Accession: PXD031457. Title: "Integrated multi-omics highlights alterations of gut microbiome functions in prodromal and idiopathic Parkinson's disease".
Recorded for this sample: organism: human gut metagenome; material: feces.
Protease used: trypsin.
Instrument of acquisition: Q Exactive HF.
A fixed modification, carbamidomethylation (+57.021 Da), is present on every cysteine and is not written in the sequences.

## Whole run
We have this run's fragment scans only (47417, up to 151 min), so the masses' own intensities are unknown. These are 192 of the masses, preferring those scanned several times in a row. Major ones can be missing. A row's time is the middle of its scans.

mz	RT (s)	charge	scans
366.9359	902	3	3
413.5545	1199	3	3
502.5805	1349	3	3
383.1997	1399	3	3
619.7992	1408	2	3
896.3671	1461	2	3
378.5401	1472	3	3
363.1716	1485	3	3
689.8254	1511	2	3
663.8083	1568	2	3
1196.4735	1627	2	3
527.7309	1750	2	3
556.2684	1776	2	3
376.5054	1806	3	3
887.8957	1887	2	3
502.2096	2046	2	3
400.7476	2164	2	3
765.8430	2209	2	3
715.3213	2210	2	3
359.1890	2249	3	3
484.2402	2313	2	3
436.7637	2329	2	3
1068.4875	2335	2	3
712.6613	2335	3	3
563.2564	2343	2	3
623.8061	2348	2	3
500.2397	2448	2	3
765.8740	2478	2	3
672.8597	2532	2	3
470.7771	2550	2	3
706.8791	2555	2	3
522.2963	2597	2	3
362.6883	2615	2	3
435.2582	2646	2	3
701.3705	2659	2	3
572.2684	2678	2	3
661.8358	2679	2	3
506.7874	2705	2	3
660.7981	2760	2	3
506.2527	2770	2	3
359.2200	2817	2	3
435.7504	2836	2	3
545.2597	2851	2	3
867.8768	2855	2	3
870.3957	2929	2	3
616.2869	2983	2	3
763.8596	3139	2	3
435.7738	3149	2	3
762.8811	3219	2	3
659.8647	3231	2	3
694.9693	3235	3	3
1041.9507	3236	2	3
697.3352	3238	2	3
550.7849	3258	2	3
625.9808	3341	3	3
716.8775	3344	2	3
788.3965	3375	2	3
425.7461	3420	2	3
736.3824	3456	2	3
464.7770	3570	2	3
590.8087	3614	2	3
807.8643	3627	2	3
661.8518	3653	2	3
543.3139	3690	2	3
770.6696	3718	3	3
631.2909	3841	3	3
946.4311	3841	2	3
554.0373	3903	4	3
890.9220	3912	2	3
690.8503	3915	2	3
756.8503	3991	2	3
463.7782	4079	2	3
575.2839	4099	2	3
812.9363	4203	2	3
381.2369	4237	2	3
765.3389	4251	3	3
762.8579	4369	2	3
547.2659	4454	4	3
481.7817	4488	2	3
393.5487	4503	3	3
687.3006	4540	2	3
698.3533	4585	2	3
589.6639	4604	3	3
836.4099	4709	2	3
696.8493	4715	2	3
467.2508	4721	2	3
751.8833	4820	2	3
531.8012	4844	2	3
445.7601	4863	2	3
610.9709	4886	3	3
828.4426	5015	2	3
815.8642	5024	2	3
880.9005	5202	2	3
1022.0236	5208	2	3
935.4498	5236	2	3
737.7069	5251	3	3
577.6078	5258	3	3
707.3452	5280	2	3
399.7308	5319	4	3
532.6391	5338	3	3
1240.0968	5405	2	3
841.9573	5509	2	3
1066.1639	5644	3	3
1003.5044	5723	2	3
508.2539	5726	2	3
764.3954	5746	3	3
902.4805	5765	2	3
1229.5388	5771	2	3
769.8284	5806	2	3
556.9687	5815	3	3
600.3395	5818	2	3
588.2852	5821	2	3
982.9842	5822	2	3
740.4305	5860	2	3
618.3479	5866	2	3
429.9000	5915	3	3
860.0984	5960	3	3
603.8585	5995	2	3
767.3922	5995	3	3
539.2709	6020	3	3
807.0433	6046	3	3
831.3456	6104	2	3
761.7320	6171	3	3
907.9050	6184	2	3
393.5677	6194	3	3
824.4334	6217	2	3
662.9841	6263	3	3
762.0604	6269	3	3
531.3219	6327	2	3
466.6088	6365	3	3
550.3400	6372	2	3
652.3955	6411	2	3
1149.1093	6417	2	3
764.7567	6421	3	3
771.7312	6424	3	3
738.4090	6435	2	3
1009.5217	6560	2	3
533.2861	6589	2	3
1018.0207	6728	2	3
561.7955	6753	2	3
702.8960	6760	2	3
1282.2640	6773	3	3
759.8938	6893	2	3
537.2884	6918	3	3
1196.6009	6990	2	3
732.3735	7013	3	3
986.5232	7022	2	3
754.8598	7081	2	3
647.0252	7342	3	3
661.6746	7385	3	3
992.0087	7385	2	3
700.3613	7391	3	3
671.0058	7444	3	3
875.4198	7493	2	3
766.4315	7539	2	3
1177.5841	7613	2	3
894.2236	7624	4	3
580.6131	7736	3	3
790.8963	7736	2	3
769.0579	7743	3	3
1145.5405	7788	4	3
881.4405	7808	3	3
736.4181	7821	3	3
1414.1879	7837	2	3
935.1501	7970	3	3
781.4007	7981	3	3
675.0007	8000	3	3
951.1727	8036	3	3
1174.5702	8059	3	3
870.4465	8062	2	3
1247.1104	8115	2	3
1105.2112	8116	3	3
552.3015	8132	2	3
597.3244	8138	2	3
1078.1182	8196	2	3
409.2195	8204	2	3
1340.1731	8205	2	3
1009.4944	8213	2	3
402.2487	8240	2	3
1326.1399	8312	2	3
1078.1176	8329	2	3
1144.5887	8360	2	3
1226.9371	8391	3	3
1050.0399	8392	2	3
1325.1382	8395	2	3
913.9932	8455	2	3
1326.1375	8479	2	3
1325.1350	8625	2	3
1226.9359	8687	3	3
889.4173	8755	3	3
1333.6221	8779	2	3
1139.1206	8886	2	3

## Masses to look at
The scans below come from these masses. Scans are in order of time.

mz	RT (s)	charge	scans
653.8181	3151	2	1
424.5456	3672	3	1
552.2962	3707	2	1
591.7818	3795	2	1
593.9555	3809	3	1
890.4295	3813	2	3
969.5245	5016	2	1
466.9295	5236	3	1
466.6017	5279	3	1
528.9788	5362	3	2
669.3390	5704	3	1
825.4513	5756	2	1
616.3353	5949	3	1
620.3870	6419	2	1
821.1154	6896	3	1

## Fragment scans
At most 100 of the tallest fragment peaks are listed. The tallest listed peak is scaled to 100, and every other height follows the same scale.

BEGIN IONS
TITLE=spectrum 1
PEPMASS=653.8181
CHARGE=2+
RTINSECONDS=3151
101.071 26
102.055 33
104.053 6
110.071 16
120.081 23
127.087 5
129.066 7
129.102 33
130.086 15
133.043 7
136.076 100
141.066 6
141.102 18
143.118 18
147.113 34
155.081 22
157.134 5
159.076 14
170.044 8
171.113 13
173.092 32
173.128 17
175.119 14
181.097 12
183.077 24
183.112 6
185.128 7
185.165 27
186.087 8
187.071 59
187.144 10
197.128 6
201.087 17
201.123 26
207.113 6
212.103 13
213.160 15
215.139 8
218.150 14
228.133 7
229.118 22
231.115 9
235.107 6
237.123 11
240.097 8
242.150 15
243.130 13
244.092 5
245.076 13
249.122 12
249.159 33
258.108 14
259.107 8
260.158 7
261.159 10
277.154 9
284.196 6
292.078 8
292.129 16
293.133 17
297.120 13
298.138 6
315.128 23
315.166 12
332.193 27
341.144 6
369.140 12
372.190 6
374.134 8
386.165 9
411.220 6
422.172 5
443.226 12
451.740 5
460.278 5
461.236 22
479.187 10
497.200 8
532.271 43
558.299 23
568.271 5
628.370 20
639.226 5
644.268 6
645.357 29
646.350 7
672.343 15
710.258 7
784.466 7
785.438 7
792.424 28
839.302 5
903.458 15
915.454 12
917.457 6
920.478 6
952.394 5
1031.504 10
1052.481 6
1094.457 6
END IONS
What it could be: {"EAGEQFLAENAK": "firm, 99%"}
Ions assigned:
y1 +K: 147.113
y2 +A: 218.150
y3 +N: 332.193
y4 +E: 461.236
y5 +A: 532.271
y6 +L: 645.357
y7 +F: 792.424
y8 +Q: 920.478
b2 +EA: 201.087
b3 +G: 258.108
y1-H2O: 129.102
y1-NH3: 130.086
y2-NH3: 201.123
y3-NH3: 315.166
y4-H2O: 443.226
y8-NH3: 903.458
y8-H2O++: 451.740
y9-H2O: 1031.504
b2-H2O: 183.077
b3-H2O: 240.097
b4-H2O: 369.140
b5-H2O: 497.200
b6-H2O: 644.268
a1: 102.055
a2: 173.092
internal-GEQ-H2O: 297.120
internal-GEQ: 315.128
internal-AGEQ: 386.165
immonium Q: 101.071
immonium F: 120.081

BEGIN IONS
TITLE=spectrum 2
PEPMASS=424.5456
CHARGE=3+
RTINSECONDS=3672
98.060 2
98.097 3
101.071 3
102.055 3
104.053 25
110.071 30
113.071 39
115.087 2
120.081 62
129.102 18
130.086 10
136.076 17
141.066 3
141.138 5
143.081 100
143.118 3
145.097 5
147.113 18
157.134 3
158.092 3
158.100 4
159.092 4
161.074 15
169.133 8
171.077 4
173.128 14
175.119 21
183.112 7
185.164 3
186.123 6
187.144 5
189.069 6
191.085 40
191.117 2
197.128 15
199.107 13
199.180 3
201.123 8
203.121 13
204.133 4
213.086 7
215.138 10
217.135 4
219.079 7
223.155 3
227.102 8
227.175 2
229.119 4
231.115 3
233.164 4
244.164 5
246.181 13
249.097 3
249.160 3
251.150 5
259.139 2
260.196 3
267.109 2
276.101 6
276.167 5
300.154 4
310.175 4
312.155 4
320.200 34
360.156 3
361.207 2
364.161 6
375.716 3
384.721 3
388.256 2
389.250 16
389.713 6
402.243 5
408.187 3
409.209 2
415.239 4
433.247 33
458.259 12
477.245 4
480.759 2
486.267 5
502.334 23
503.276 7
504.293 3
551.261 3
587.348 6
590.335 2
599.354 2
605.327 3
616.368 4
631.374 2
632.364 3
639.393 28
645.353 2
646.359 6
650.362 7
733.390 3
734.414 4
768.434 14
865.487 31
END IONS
What it could be: {"SMGMPEHLITR": "firm, 99%"}
Ions assigned:
y1 +R: 175.119
y2 +T: 276.167
y3 +I: 389.250
y4 +L: 502.334
y5 +H: 639.393
y5++: 320.200
y6 +E: 768.434
y6++: 384.721
y7 +P: 865.487
y7++: 433.247
b2 +SM: 219.079
b3 +G: 276.101
y1-NH3: 158.092
y2-NH3: 259.139
y3-H2O++: 186.123
y6-H2O++: 375.716
a2: 191.085
internal-PEH: 364.161
internal-PEHL: 477.245
immonium E: 102.055
immonium M: 104.053
immonium H: 110.071

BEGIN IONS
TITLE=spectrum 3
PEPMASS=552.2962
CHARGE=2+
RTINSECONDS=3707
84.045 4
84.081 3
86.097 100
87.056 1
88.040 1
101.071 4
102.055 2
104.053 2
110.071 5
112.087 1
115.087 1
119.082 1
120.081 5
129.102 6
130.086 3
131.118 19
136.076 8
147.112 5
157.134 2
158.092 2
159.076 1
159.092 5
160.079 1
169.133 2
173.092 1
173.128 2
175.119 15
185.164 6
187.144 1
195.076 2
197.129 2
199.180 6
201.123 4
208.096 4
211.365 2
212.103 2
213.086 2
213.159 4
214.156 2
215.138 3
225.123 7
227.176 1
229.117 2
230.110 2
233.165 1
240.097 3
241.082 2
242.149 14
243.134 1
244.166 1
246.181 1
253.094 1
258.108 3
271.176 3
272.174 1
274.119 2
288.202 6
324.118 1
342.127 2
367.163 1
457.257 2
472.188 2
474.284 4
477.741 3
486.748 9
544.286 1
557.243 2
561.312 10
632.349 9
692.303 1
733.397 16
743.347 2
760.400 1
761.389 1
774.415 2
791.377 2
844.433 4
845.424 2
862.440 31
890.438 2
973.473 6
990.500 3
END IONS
What it could be: {"IQETASWLR": "firm, 99%"}
Ions assigned:
y1 +R: 175.119
y2 +L: 288.202
y3 +W: 474.284
y4 +S: 561.312
y5 +A: 632.349
y6 +T: 733.397
y7 +E: 862.440
y8 +Q: 990.500
b2 +IQ: 242.149
y1-NH3: 158.092
y2-NH3: 271.176
y3-NH3: 457.257
y4-NH3: 544.286
y7-H2O: 844.433
y8-NH3: 973.473
y8-H2O++: 486.748
b2-NH3: 225.123
a2: 214.156
internal-AS: 159.076
internal-TA: 173.092
internal-QE-H2O: 240.097
internal-QE: 258.108
internal-SW: 274.119
immonium E-H2O: 84.045
immonium L/I: 86.097
immonium Q: 101.071
immonium E: 102.055
immonium R-NH3: 112.087
immonium W: 159.092

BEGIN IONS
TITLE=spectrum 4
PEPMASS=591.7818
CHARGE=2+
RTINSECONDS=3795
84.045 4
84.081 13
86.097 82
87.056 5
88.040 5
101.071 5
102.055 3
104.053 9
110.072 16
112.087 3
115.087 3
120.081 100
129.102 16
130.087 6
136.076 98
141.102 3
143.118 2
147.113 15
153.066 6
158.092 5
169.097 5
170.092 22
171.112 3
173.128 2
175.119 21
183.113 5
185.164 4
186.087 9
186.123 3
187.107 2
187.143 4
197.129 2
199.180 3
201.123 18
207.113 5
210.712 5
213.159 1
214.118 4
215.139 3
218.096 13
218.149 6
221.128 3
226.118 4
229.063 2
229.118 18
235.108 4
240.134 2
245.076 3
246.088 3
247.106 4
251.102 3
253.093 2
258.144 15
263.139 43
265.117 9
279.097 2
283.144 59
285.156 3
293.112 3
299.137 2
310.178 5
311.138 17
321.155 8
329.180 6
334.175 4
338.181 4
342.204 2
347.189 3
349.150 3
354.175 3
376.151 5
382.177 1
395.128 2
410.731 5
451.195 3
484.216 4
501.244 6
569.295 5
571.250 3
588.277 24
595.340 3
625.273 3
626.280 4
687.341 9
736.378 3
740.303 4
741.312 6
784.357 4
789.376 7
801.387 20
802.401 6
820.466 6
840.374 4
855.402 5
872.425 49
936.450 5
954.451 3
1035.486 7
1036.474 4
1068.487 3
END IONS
What it could be: {"FYANVSYYR": "firm, 99%"}
Ions assigned:
y1 +R: 175.119
y2 +Y: 338.181
y3 +Y: 501.244
y4 +S: 588.277
y5 +V: 687.341
y6 +N: 801.387
y7 +A: 872.425
y8 +Y: 1035.486
b2 +FY: 311.138
b3 +A: 382.177
y1-NH3: 158.092
y2-NH3: 321.155
y3-NH3: 484.216
y4-NH3: 571.250
y6-NH3: 784.357
y7-NH3: 855.402
a2: 283.144
internal-VS-H2O: 169.097
internal-AN: 186.087
internal-NV-CO: 186.123
internal-VS: 187.107
internal-YA-CO: 207.113
internal-NV: 214.118
internal-YA: 235.108
internal-SY: 251.102
internal-ANV: 285.156
internal-YAN: 349.150
immonium N: 87.056
immonium R-NH3: 112.087
immonium F: 120.081
immonium Y: 136.076

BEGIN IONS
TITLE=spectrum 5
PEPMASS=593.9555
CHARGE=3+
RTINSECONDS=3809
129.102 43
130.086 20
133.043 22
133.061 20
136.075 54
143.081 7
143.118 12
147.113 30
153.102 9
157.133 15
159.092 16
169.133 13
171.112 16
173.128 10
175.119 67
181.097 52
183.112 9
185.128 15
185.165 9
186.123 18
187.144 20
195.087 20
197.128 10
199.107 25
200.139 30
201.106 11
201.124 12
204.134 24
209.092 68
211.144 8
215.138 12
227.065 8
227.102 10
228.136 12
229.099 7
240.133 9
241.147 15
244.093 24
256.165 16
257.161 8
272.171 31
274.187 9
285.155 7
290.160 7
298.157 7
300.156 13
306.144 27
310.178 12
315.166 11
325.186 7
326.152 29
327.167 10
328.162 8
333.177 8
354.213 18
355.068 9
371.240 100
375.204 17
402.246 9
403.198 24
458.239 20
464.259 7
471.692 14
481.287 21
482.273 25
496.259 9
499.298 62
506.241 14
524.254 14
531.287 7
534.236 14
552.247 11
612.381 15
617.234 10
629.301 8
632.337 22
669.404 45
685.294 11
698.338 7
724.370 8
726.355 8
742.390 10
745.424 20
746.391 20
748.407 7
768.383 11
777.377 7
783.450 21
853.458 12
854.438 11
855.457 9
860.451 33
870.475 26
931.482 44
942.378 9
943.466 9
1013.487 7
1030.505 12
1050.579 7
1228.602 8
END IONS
What it could be: {"EPPPMPTCSNGLQPVR": "firm, 99%"}
Ions assigned:
y1 +R: 175.119
y2 +V: 274.187
y3 +P: 371.240
y3++: 186.123
y4 +Q: 499.298
y5 +L: 612.381
y6 +G: 669.404
y7 +N: 783.450
y8 +S: 870.475
y9 +C: 1030.505
y11 +PT: 1228.602
y14++ +PPM: 777.377
b2 +EP: 227.102
b5 +PPM: 552.247
y2-NH3: 257.161
y3-NH3: 354.213
y4-H2O: 481.287
y4-NH3: 482.273
y8-NH3: 853.458
y9-NH3: 1013.487
y14-H2O++: 768.383
b2-H2O: 209.092
b3-H2O: 306.144
b4-H2O: 403.198
b5-H2O: 534.236
a2: 199.107
a5: 524.254
internal-NGL: 285.155
internal-QPV: 325.186
internal-PPM: 326.152
internal-PTCSNG: 617.234
immonium C(cam): 133.043

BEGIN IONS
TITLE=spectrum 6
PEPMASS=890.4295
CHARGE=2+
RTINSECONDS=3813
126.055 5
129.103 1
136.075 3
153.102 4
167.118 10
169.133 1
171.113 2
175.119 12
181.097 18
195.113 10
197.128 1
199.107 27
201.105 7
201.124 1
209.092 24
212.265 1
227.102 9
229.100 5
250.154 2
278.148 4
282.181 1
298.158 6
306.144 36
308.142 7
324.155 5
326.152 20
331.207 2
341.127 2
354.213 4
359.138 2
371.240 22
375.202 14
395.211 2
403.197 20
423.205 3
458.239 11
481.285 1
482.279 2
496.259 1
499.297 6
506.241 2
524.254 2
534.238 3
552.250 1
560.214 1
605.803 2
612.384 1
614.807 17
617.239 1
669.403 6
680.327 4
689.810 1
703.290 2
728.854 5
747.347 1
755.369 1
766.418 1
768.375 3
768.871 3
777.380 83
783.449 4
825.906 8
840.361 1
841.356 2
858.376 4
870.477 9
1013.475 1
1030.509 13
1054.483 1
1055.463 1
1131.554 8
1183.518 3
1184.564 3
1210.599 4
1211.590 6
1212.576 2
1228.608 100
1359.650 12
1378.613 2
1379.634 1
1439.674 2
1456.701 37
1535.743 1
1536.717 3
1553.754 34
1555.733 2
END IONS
Same neutral mass as scan 5, at another charge and at about the same time. Recurring here: scan 5's y4, y5, y6, y7, y8, y9, y11 and y14++.
What it could be: {"EPPPMPTCSNGLQPVR": "firm, 99%"}
Ions assigned:
y1 +R: 175.119
y3 +PV: 371.240
y4 +Q: 499.297
y5 +L: 612.384
y6 +G: 669.403
y7 +N: 783.449
y8 +S: 870.477
y9 +C: 1030.509
y10 +T: 1131.554
y11 +P: 1228.608
y11++: 614.807
y12 +M: 1359.650
y12++: 680.327
y13 +P: 1456.701
y13++: 728.854
y14 +P: 1553.754
y14++: 777.380
y15++ +P: 825.906
b2 +EP: 227.102
b3 +P: 324.155
b5 +PM: 552.250
y3-NH3: 354.213
y4-H2O: 481.285
y7-NH3: 766.418
y9-NH3: 1013.475
y11-H2O: 1210.599
y11-NH3: 1211.590
y11-H2O++: 605.803
y13-NH3: 1439.674
y14-H2O: 1535.743
y14-NH3: 1536.717
y14-H2O++: 768.375
y14-NH3++: 768.871
b2-H2O: 209.092
b3-H2O: 306.144
b4-H2O: 403.197
b5-H2O: 534.238
a2: 199.107
a5: 524.254
internal-PP-CO: 167.118
internal-PV-CO: 169.133
internal-GL: 171.113
internal-PP: 195.113
internal-PV: 197.128
internal-PM-CO: 201.105
internal-PM: 229.100
internal-PPM: 326.152
internal-PTC-H2O: 341.127
internal-PTC: 359.138
internal-PPPM: 423.205
internal-PTCSN: 560.214

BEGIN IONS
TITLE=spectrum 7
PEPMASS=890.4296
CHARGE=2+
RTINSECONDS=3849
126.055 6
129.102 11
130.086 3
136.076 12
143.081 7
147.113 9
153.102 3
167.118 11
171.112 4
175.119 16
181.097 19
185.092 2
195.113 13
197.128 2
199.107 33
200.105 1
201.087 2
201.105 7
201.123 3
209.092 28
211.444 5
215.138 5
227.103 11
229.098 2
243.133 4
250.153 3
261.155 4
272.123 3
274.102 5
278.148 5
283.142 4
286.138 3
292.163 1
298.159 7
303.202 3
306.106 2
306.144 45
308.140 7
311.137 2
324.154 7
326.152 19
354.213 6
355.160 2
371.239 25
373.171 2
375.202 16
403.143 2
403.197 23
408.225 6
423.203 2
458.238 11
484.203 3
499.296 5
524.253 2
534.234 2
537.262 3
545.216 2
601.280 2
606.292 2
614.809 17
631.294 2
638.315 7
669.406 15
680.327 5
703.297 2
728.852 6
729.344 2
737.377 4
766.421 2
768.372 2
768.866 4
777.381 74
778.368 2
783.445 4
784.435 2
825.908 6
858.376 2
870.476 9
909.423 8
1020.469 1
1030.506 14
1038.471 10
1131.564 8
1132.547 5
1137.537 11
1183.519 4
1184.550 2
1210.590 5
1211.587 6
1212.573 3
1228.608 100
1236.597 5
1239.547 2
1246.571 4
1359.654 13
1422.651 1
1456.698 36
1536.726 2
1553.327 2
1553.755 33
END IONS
Same neutral mass as scan 5, in a different charge state. Recurring here: that scan's y3, y4, y6, y7, y8, y9, y11 and y14++.
What it could be: {"EPPPMPTCSNGLQPVR": "firm, 99%"}
Ions assigned:
y1 +R: 175.119
y3 +PV: 371.239
y4 +Q: 499.296
y6 +GL: 669.406
y7 +N: 783.445
y8 +S: 870.476
y9 +C: 1030.506
y10 +T: 1131.564
y11 +P: 1228.608
y11++: 614.809
y12 +M: 1359.654
y12++: 680.327
y13 +P: 1456.698
y13++: 728.852
y14 +P: 1553.755
y14++: 777.381
y15++ +P: 825.908
b2 +EP: 227.103
b3 +P: 324.154
y3-NH3: 354.213
y7-NH3: 766.421
y11-H2O: 1210.590
y11-NH3: 1211.587
y11-NH3++: 606.292
y14-NH3: 1536.726
y14-H2O++: 768.372
y14-NH3++: 768.866
b2-H2O: 209.092
b3-H2O: 306.144
b4-H2O: 403.197
b5-H2O: 534.234
b6-H2O: 631.294
a2: 199.107
internal-PP-CO: 167.118
internal-GL: 171.112
internal-PP: 195.113
internal-PV: 197.128
internal-PM-CO: 201.105
internal-PM: 229.098
internal-PPP: 292.163
internal-PPM: 326.152
internal-PPPM: 423.203
internal-PPMPT: 524.253

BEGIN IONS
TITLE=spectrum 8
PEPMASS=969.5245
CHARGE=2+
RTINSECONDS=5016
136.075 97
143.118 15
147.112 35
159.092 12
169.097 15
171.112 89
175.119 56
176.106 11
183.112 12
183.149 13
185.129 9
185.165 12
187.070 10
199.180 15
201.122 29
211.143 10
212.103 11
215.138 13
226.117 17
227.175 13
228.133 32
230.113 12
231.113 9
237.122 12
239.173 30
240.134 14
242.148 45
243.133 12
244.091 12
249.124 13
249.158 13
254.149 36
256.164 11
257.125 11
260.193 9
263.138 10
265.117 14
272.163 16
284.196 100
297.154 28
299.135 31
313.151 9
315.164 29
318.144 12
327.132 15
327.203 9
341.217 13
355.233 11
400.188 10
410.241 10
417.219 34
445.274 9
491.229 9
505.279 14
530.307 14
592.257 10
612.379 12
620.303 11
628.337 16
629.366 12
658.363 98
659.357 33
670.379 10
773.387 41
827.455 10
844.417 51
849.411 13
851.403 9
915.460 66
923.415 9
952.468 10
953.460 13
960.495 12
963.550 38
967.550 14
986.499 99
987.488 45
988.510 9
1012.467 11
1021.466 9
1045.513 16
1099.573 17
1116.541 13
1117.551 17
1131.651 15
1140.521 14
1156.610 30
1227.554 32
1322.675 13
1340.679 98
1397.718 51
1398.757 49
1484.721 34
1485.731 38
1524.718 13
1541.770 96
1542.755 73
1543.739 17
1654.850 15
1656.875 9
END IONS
What it could be: {"VAIIGSGPSGLAAADQLNQR": "firm, 99%"}
Ions assigned:
y1 +R: 175.119
y3 +NQ: 417.219
y4 +L: 530.307
y5 +Q: 658.363
y6 +D: 773.387
y7 +A: 844.417
y8 +A: 915.460
y9 +A: 986.499
y10 +L: 1099.573
y11 +G: 1156.610
y13 +PS: 1340.679
y14 +G: 1397.718
y15 +S: 1484.721
y16 +G: 1541.770
y17 +I: 1654.850
b2 +VA: 171.112
b3 +I: 284.196
y3-NH3: 400.188
y13-H2O: 1322.675
y16-NH3: 1524.718
a2: 143.118
internal-AI: 185.129
internal-AD: 187.070
internal-II-CO: 199.180
internal-II: 227.175
internal-LN: 228.133
internal-QL: 242.148
internal-DQ: 244.091
internal-LAA: 256.164
internal-GSGP: 299.135
internal-IGSG: 315.164
internal-LAAA: 327.203
internal-AIIG: 355.233
y15 13C: 1485.731

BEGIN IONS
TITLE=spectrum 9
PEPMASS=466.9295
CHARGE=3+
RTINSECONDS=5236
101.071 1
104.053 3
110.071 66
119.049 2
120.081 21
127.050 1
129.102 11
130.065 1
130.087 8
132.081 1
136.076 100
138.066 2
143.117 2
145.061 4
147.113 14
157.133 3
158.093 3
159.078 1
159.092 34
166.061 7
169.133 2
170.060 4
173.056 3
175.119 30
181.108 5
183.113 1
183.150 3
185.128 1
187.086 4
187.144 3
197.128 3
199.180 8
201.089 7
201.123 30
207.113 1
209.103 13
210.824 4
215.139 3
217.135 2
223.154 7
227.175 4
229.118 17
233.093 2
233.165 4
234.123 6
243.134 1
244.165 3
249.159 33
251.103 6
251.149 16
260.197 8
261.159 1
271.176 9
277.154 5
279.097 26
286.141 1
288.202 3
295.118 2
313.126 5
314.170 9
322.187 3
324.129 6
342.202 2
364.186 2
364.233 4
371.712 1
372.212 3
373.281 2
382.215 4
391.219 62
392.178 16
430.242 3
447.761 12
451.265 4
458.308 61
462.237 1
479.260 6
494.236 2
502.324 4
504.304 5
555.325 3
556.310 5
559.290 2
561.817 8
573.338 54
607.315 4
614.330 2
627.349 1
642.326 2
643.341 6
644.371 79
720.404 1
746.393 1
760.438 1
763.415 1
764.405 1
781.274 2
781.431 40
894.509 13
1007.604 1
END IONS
What it could be: {"IYDILHAN(deam)GIIR": "firm, 99%"}
Ions assigned:
y1 +R: 175.119
y2 +I: 288.202
y4 +GI: 458.308
y5 +N(deam): 573.338
y6 +A: 644.371
y7 +H: 781.431
y7++: 391.219
y8 +L: 894.509
y8++: 447.761
y9 +I: 1007.604
y9++: 504.304
y10++ +D: 561.817
y11++ +Y: 643.341
b2 +IY: 277.154
b3 +D: 392.178
y1-NH3: 158.093
y2-NH3: 271.176
y5-NH3: 556.310
y6-NH3: 627.349
y7-NH3: 764.405
b8-H2O++: 462.237
a2: 249.159
a3: 364.186
internal-N(deam)G-CO: 145.061
internal-N(deam)G: 173.056
internal-HA-CO: 181.108
internal-IL-CO: 199.180
internal-DI-CO: 201.123
internal-HA: 209.103
internal-LH-CO: 223.154
internal-IL: 227.175
internal-DI: 229.118
internal-YD-CO: 251.103
internal-LH: 251.149
internal-YD: 279.097
internal-N(deam)GI: 286.141
internal-LHA: 322.187
internal-HAN(deam): 324.129
internal-DIL: 342.202
internal-ILH: 364.233
internal-DILH: 479.260
immonium H: 110.071
immonium Y: 136.076

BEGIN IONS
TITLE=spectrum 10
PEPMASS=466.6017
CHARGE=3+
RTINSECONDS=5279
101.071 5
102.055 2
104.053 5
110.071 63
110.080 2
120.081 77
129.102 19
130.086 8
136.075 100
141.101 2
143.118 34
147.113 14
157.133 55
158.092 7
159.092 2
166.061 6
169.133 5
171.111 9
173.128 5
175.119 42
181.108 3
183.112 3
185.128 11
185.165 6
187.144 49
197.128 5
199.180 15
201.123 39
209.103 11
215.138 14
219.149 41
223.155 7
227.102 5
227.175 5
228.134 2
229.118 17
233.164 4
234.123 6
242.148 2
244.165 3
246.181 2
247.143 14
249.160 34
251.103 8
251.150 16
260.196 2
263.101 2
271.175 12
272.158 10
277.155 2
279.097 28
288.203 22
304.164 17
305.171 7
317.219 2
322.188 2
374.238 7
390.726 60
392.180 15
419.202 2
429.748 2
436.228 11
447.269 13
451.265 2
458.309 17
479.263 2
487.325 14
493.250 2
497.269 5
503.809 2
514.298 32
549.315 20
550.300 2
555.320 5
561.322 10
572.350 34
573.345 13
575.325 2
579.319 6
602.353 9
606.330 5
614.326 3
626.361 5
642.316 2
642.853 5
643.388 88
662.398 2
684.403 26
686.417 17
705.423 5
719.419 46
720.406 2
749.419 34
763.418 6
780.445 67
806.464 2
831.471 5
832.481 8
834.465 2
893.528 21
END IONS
Against scan 9, this peptide measures about 0.98 Da lighter. The peaks in common include scan 9's b2, b3, y1, y2 and y4. Shifted by that mass, divided by the ion's charge: scan 9's y5 to 572.350, y6 to 643.388, y7 to 780.445, y7++ to 390.726, y8 to 893.528.
What it could be: {"IYDILHANGIIR": "firm, 99%"}
Ions assigned:
y1 +R: 175.119
y2 +I: 288.203
y4 +GI: 458.309
y5 +N: 572.350
y6 +A: 643.388
y7 +H: 780.445
y7++: 390.726
y8 +L: 893.528
y8++: 447.269
y9++ +I: 503.809
y10++ +D: 561.322
y11++ +Y: 642.853
b2 +IY: 277.155
b3 +D: 392.180
y1-NH3: 158.092
y2-NH3: 271.175
y5-NH3: 555.320
y6-NH3: 626.361
y7-NH3: 763.418
a2: 249.160
internal-GI-CO: 143.118
internal-GI: 171.111
internal-HA-CO: 181.108
internal-IL-CO: 199.180
internal-DI-CO: 201.123
internal-HA: 209.103
internal-LH-CO: 223.155
internal-IL: 227.175
internal-DI: 229.118
internal-YD-CO: 251.103
internal-LH: 251.150
internal-YD: 279.097
internal-LHA: 322.188
internal-LHAN: 436.228
internal-DILH: 479.263
immonium H: 110.071
immonium Y: 136.075

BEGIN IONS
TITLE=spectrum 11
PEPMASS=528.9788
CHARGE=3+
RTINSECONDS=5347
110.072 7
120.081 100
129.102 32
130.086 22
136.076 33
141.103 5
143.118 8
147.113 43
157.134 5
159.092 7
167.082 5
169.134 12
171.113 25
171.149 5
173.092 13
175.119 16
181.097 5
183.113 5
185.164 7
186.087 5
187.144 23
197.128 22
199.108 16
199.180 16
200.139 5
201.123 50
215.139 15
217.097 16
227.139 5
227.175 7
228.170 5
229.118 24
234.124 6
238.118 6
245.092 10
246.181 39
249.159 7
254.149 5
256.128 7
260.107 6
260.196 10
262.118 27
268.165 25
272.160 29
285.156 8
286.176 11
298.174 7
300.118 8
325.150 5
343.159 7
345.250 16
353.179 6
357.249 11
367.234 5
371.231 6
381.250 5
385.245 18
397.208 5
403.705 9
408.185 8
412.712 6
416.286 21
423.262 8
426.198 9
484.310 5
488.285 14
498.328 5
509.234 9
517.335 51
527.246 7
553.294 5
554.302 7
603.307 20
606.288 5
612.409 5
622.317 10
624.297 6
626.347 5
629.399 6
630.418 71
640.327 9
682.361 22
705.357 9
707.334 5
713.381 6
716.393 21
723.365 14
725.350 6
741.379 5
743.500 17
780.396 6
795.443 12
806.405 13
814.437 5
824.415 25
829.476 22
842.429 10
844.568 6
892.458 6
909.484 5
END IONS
What it could be: {"VPTPTGSTTILTAVVK": "firm, 99%"}
Ions assigned:
y1 +K: 147.113
y2 +V: 246.181
y3 +V: 345.250
y4 +A: 416.286
y5 +T: 517.335
y6 +L: 630.418
y7 +I: 743.500
b2 +VP: 197.128
b3 +T: 298.174
b6 +PTG: 553.294
b7 +S: 640.327
b8 +T: 741.379
b9 +T: 842.429
y1-H2O: 129.102
y1-NH3: 130.086
y2-H2O: 228.170
y6-H2O: 612.409
b7-H2O: 622.317
b8-H2O: 723.365
b9-H2O: 824.415
a2: 169.134
a8: 713.381
internal-PTG-H2O: 238.118
internal-TAV-H2O: 254.149
internal-PTG: 256.128
internal-LTA-H2O: 268.165
internal-TAV: 272.160
internal-LTA: 286.176
internal-PTGS: 343.159
internal-TAVV: 371.231
internal-LTAV: 385.245
internal-PTPT: 397.208

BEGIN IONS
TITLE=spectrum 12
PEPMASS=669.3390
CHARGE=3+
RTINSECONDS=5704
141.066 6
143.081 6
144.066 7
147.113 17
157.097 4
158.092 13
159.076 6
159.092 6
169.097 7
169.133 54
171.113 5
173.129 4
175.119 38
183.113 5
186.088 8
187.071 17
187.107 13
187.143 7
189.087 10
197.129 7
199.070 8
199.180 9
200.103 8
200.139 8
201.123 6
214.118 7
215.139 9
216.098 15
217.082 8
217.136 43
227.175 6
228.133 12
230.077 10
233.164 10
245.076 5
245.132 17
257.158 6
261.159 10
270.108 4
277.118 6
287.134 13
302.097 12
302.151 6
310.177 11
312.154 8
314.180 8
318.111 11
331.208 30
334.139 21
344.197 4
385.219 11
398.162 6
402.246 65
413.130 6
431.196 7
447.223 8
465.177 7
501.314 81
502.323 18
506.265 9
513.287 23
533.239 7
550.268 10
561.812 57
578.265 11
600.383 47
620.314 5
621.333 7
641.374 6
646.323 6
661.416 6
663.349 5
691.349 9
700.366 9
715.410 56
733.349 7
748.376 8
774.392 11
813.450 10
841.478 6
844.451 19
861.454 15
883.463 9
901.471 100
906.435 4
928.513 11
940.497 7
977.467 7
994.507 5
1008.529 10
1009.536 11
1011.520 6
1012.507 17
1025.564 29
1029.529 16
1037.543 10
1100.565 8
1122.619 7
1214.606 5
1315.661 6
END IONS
What it could be: none found

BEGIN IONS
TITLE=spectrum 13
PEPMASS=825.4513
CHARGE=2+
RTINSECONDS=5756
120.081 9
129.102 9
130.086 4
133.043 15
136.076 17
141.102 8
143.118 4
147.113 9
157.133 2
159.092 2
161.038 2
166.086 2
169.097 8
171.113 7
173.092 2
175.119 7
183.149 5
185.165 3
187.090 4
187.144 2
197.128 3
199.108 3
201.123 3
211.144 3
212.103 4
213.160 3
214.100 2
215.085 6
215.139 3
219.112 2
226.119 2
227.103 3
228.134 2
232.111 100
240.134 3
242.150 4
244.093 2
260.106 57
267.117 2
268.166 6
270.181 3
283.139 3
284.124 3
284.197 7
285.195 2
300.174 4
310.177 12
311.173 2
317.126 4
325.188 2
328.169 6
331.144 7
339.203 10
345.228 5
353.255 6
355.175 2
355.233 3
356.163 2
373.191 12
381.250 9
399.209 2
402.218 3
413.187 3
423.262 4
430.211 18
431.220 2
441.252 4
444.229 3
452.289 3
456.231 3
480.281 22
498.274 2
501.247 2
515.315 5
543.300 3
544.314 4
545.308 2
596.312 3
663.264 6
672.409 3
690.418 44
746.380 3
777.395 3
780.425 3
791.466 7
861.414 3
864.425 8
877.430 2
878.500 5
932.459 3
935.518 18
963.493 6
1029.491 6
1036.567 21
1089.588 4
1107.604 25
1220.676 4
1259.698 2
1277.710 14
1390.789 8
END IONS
What it could be: {"CVLGLATGSTPIGLYK": "firm, 99%"}
Ions assigned:
y1 +K: 147.113
y2 +Y: 310.177
y3 +L: 423.262
y4 +G: 480.281
y6 +PI: 690.418
y7 +T: 791.466
y8 +S: 878.500
y9 +G: 935.518
y10 +T: 1036.567
y11 +A: 1107.604
y13 +GL: 1277.710
y14 +L: 1390.789
b2 +CV: 260.106
b3 +L: 373.191
b4 +G: 430.211
b5 +L: 543.300
y1-H2O: 129.102
y1-NH3: 130.086
y11-H2O: 1089.588
y13-H2O: 1259.698
b3-H2O: 355.175
a1: 133.043
a2: 232.111
a4: 402.218
internal-LG-CO: 143.118
internal-LG: 171.113
internal-AT: 173.092
internal-PI-CO: 183.149
internal-VL-CO: 185.165
internal-TP: 199.108
internal-PI: 211.144
internal-VL: 213.160
internal-GLA: 242.150
internal-PIG: 268.166
internal-VLG: 270.181
internal-LGL: 284.197
internal-LGLA: 355.233
internal-PIGL: 381.250
internal-PIGLY: 544.314
immonium Y: 136.076

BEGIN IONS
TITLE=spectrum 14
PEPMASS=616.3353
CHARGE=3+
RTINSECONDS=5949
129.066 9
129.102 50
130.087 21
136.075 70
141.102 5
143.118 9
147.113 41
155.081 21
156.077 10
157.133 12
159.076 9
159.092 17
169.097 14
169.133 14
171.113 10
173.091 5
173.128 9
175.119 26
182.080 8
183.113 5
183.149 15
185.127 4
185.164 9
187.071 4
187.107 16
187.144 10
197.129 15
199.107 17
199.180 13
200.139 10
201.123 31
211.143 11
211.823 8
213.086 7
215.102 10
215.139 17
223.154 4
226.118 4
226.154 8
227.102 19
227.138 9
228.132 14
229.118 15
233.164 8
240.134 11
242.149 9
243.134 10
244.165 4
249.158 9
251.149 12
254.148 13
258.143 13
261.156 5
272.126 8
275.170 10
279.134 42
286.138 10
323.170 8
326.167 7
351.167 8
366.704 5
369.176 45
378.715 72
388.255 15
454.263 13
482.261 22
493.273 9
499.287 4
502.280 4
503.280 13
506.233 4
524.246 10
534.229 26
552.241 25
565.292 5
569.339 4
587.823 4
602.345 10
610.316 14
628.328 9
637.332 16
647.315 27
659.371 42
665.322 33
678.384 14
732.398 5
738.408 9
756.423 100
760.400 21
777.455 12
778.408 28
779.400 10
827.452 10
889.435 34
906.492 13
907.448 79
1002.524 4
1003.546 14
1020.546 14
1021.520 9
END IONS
What it could be: {"EDGLHLIEIAPGVDLQK": "firm, 99%"}
Ions assigned:
y1 +K: 147.113
y2 +Q: 275.170
y3 +L: 388.255
y4 +D: 503.280
y5 +V: 602.345
y6 +G: 659.371
y7 +P: 756.423
y7++: 378.715
y8 +A: 827.452
b5: 552.241
b6 +L: 665.322
b7 +I: 778.408
b8 +E: 907.448
y1-H2O: 129.102
y1-NH3: 130.087
y2-NH3: 258.143
y7-H2O: 738.408
b5-H2O: 534.229
b6-H2O: 647.315
b7-H2O: 760.400
b8-H2O: 889.435
b9-H2O: 1002.524
a5: 524.246
a6: 637.332
internal-APG: 226.118
internal-PGV: 254.148
internal-DGL: 286.138
internal-PGVD: 369.176
internal-PGVDL: 482.261
internal-HLIE: 493.273
internal-PGVDLQ: 610.316

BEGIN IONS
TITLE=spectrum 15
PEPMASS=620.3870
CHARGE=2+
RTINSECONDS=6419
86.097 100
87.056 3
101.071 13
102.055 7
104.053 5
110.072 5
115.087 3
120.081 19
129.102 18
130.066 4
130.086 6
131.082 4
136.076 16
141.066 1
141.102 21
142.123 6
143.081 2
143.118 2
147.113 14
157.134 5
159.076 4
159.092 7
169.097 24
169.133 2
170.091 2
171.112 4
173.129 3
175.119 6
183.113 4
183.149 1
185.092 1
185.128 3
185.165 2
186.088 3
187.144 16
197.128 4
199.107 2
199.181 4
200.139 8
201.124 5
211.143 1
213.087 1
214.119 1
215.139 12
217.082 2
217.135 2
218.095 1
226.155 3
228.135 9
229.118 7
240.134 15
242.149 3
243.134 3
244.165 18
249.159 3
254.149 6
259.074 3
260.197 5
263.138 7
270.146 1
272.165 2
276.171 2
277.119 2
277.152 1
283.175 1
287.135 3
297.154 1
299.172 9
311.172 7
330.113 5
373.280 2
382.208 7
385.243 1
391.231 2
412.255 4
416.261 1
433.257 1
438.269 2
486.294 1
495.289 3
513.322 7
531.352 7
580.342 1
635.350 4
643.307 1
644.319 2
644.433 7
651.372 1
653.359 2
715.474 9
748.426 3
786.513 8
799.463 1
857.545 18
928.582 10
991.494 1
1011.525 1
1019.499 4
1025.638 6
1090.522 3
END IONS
What it could be: {"ITPAAAALGTLLK": "firm, 99%"}
Ions assigned:
y1 +K: 147.113
y2 +L: 260.197
y3 +L: 373.280
y5 +GT: 531.352
y6 +L: 644.433
y7 +A: 715.474
y8 +A: 786.513
y9 +A: 857.545
y10 +A: 928.582
y11 +P: 1025.638
y11++: 513.322
b2 +IT: 215.139
y1-H2O: 129.102
y1-NH3: 130.086
y8-NH3++: 385.243
b2-H2O: 197.128
a2: 187.144
internal-AAA: 214.119
internal-PAA: 240.134
internal-ALG: 242.149
internal-TPA: 270.146
internal-PAAA: 311.172
internal-PAAAA: 382.208
internal-PAAAAL: 495.289
immonium L/I: 86.097

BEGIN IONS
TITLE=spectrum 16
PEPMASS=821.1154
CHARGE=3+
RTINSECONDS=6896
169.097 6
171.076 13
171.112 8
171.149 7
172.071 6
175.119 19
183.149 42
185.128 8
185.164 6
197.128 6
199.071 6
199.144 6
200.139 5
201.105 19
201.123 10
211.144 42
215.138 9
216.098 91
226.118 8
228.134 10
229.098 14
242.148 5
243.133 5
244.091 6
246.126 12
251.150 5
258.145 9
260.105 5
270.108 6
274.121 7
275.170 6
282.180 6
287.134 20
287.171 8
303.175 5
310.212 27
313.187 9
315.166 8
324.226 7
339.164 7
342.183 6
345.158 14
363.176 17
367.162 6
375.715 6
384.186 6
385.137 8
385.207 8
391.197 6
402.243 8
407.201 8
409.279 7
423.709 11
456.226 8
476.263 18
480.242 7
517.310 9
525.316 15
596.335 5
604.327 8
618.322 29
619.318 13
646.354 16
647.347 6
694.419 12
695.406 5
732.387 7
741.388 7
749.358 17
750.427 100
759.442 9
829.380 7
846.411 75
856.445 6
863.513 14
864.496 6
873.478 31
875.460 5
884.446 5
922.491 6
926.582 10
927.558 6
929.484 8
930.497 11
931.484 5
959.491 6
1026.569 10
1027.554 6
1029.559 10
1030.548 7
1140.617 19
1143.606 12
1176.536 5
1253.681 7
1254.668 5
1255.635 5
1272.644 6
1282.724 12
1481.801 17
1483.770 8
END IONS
What it could be: {"TNAPIVVGLDPMLNYIPQHIQK": "firm, 99%"}
Ions assigned:
y2 +QK: 275.170
y4 +HI: 525.316
y6 +PQ: 750.427
y6++: 375.715
y7 +I: 863.513
y8 +Y: 1026.569
y9 +N: 1140.617
y10 +L: 1253.681
y12 +PM: 1481.801
y12++: 741.388
b2 +TN: 216.098
b3 +A: 287.134
b4 +P: 384.186
b6 +IV: 596.335
b7 +V: 695.406
y2-NH3: 258.145
y15-NH3++: 875.460
b2-NH3: 199.071
b3-NH3: 270.108
b4-NH3: 367.162
b5-NH3: 480.242
internal-API: 282.180
internal-PIV: 310.212
internal-PML: 342.183
internal-PQH: 363.176
internal-VGLD: 385.207
internal-LNY: 391.197
internal-PIVV: 409.279
internal-PMLN: 456.226
internal-IPQH: 476.263
Another precursor seems to contribute: SGAVCLAYETVETDNHHLPLLIPMSEVAGR [z=4] - y1 175.119, y3 303.175, b4 315.166, y4 402.243, y6 618.322, y7 749.358, y8 846.411, y9 959.491

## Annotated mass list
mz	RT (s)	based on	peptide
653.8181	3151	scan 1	EAGEQFLAENAK
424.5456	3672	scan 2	SMGMPEHLITR
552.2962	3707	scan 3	IQETASWLR
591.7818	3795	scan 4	FYANVSYYR
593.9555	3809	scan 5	EPPPMPTCSNGLQPVR
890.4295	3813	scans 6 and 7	EPPPMPTCSNGLQPVR
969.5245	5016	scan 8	VAIIGSGPSGLAAADQLNQR
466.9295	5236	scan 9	IYDILHAN(deam)GIIR
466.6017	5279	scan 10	IYDILHANGIIR
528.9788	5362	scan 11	VPTPTGSTTILTAVVK
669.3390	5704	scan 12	not assigned
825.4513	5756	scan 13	CVLGLATGSTPIGLYK
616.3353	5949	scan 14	EDGLHLIEIAPGVDLQK
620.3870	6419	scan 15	ITPAAAALGTLLK
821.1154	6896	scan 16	TNAPIVVGLDPMLNYIPQHIQK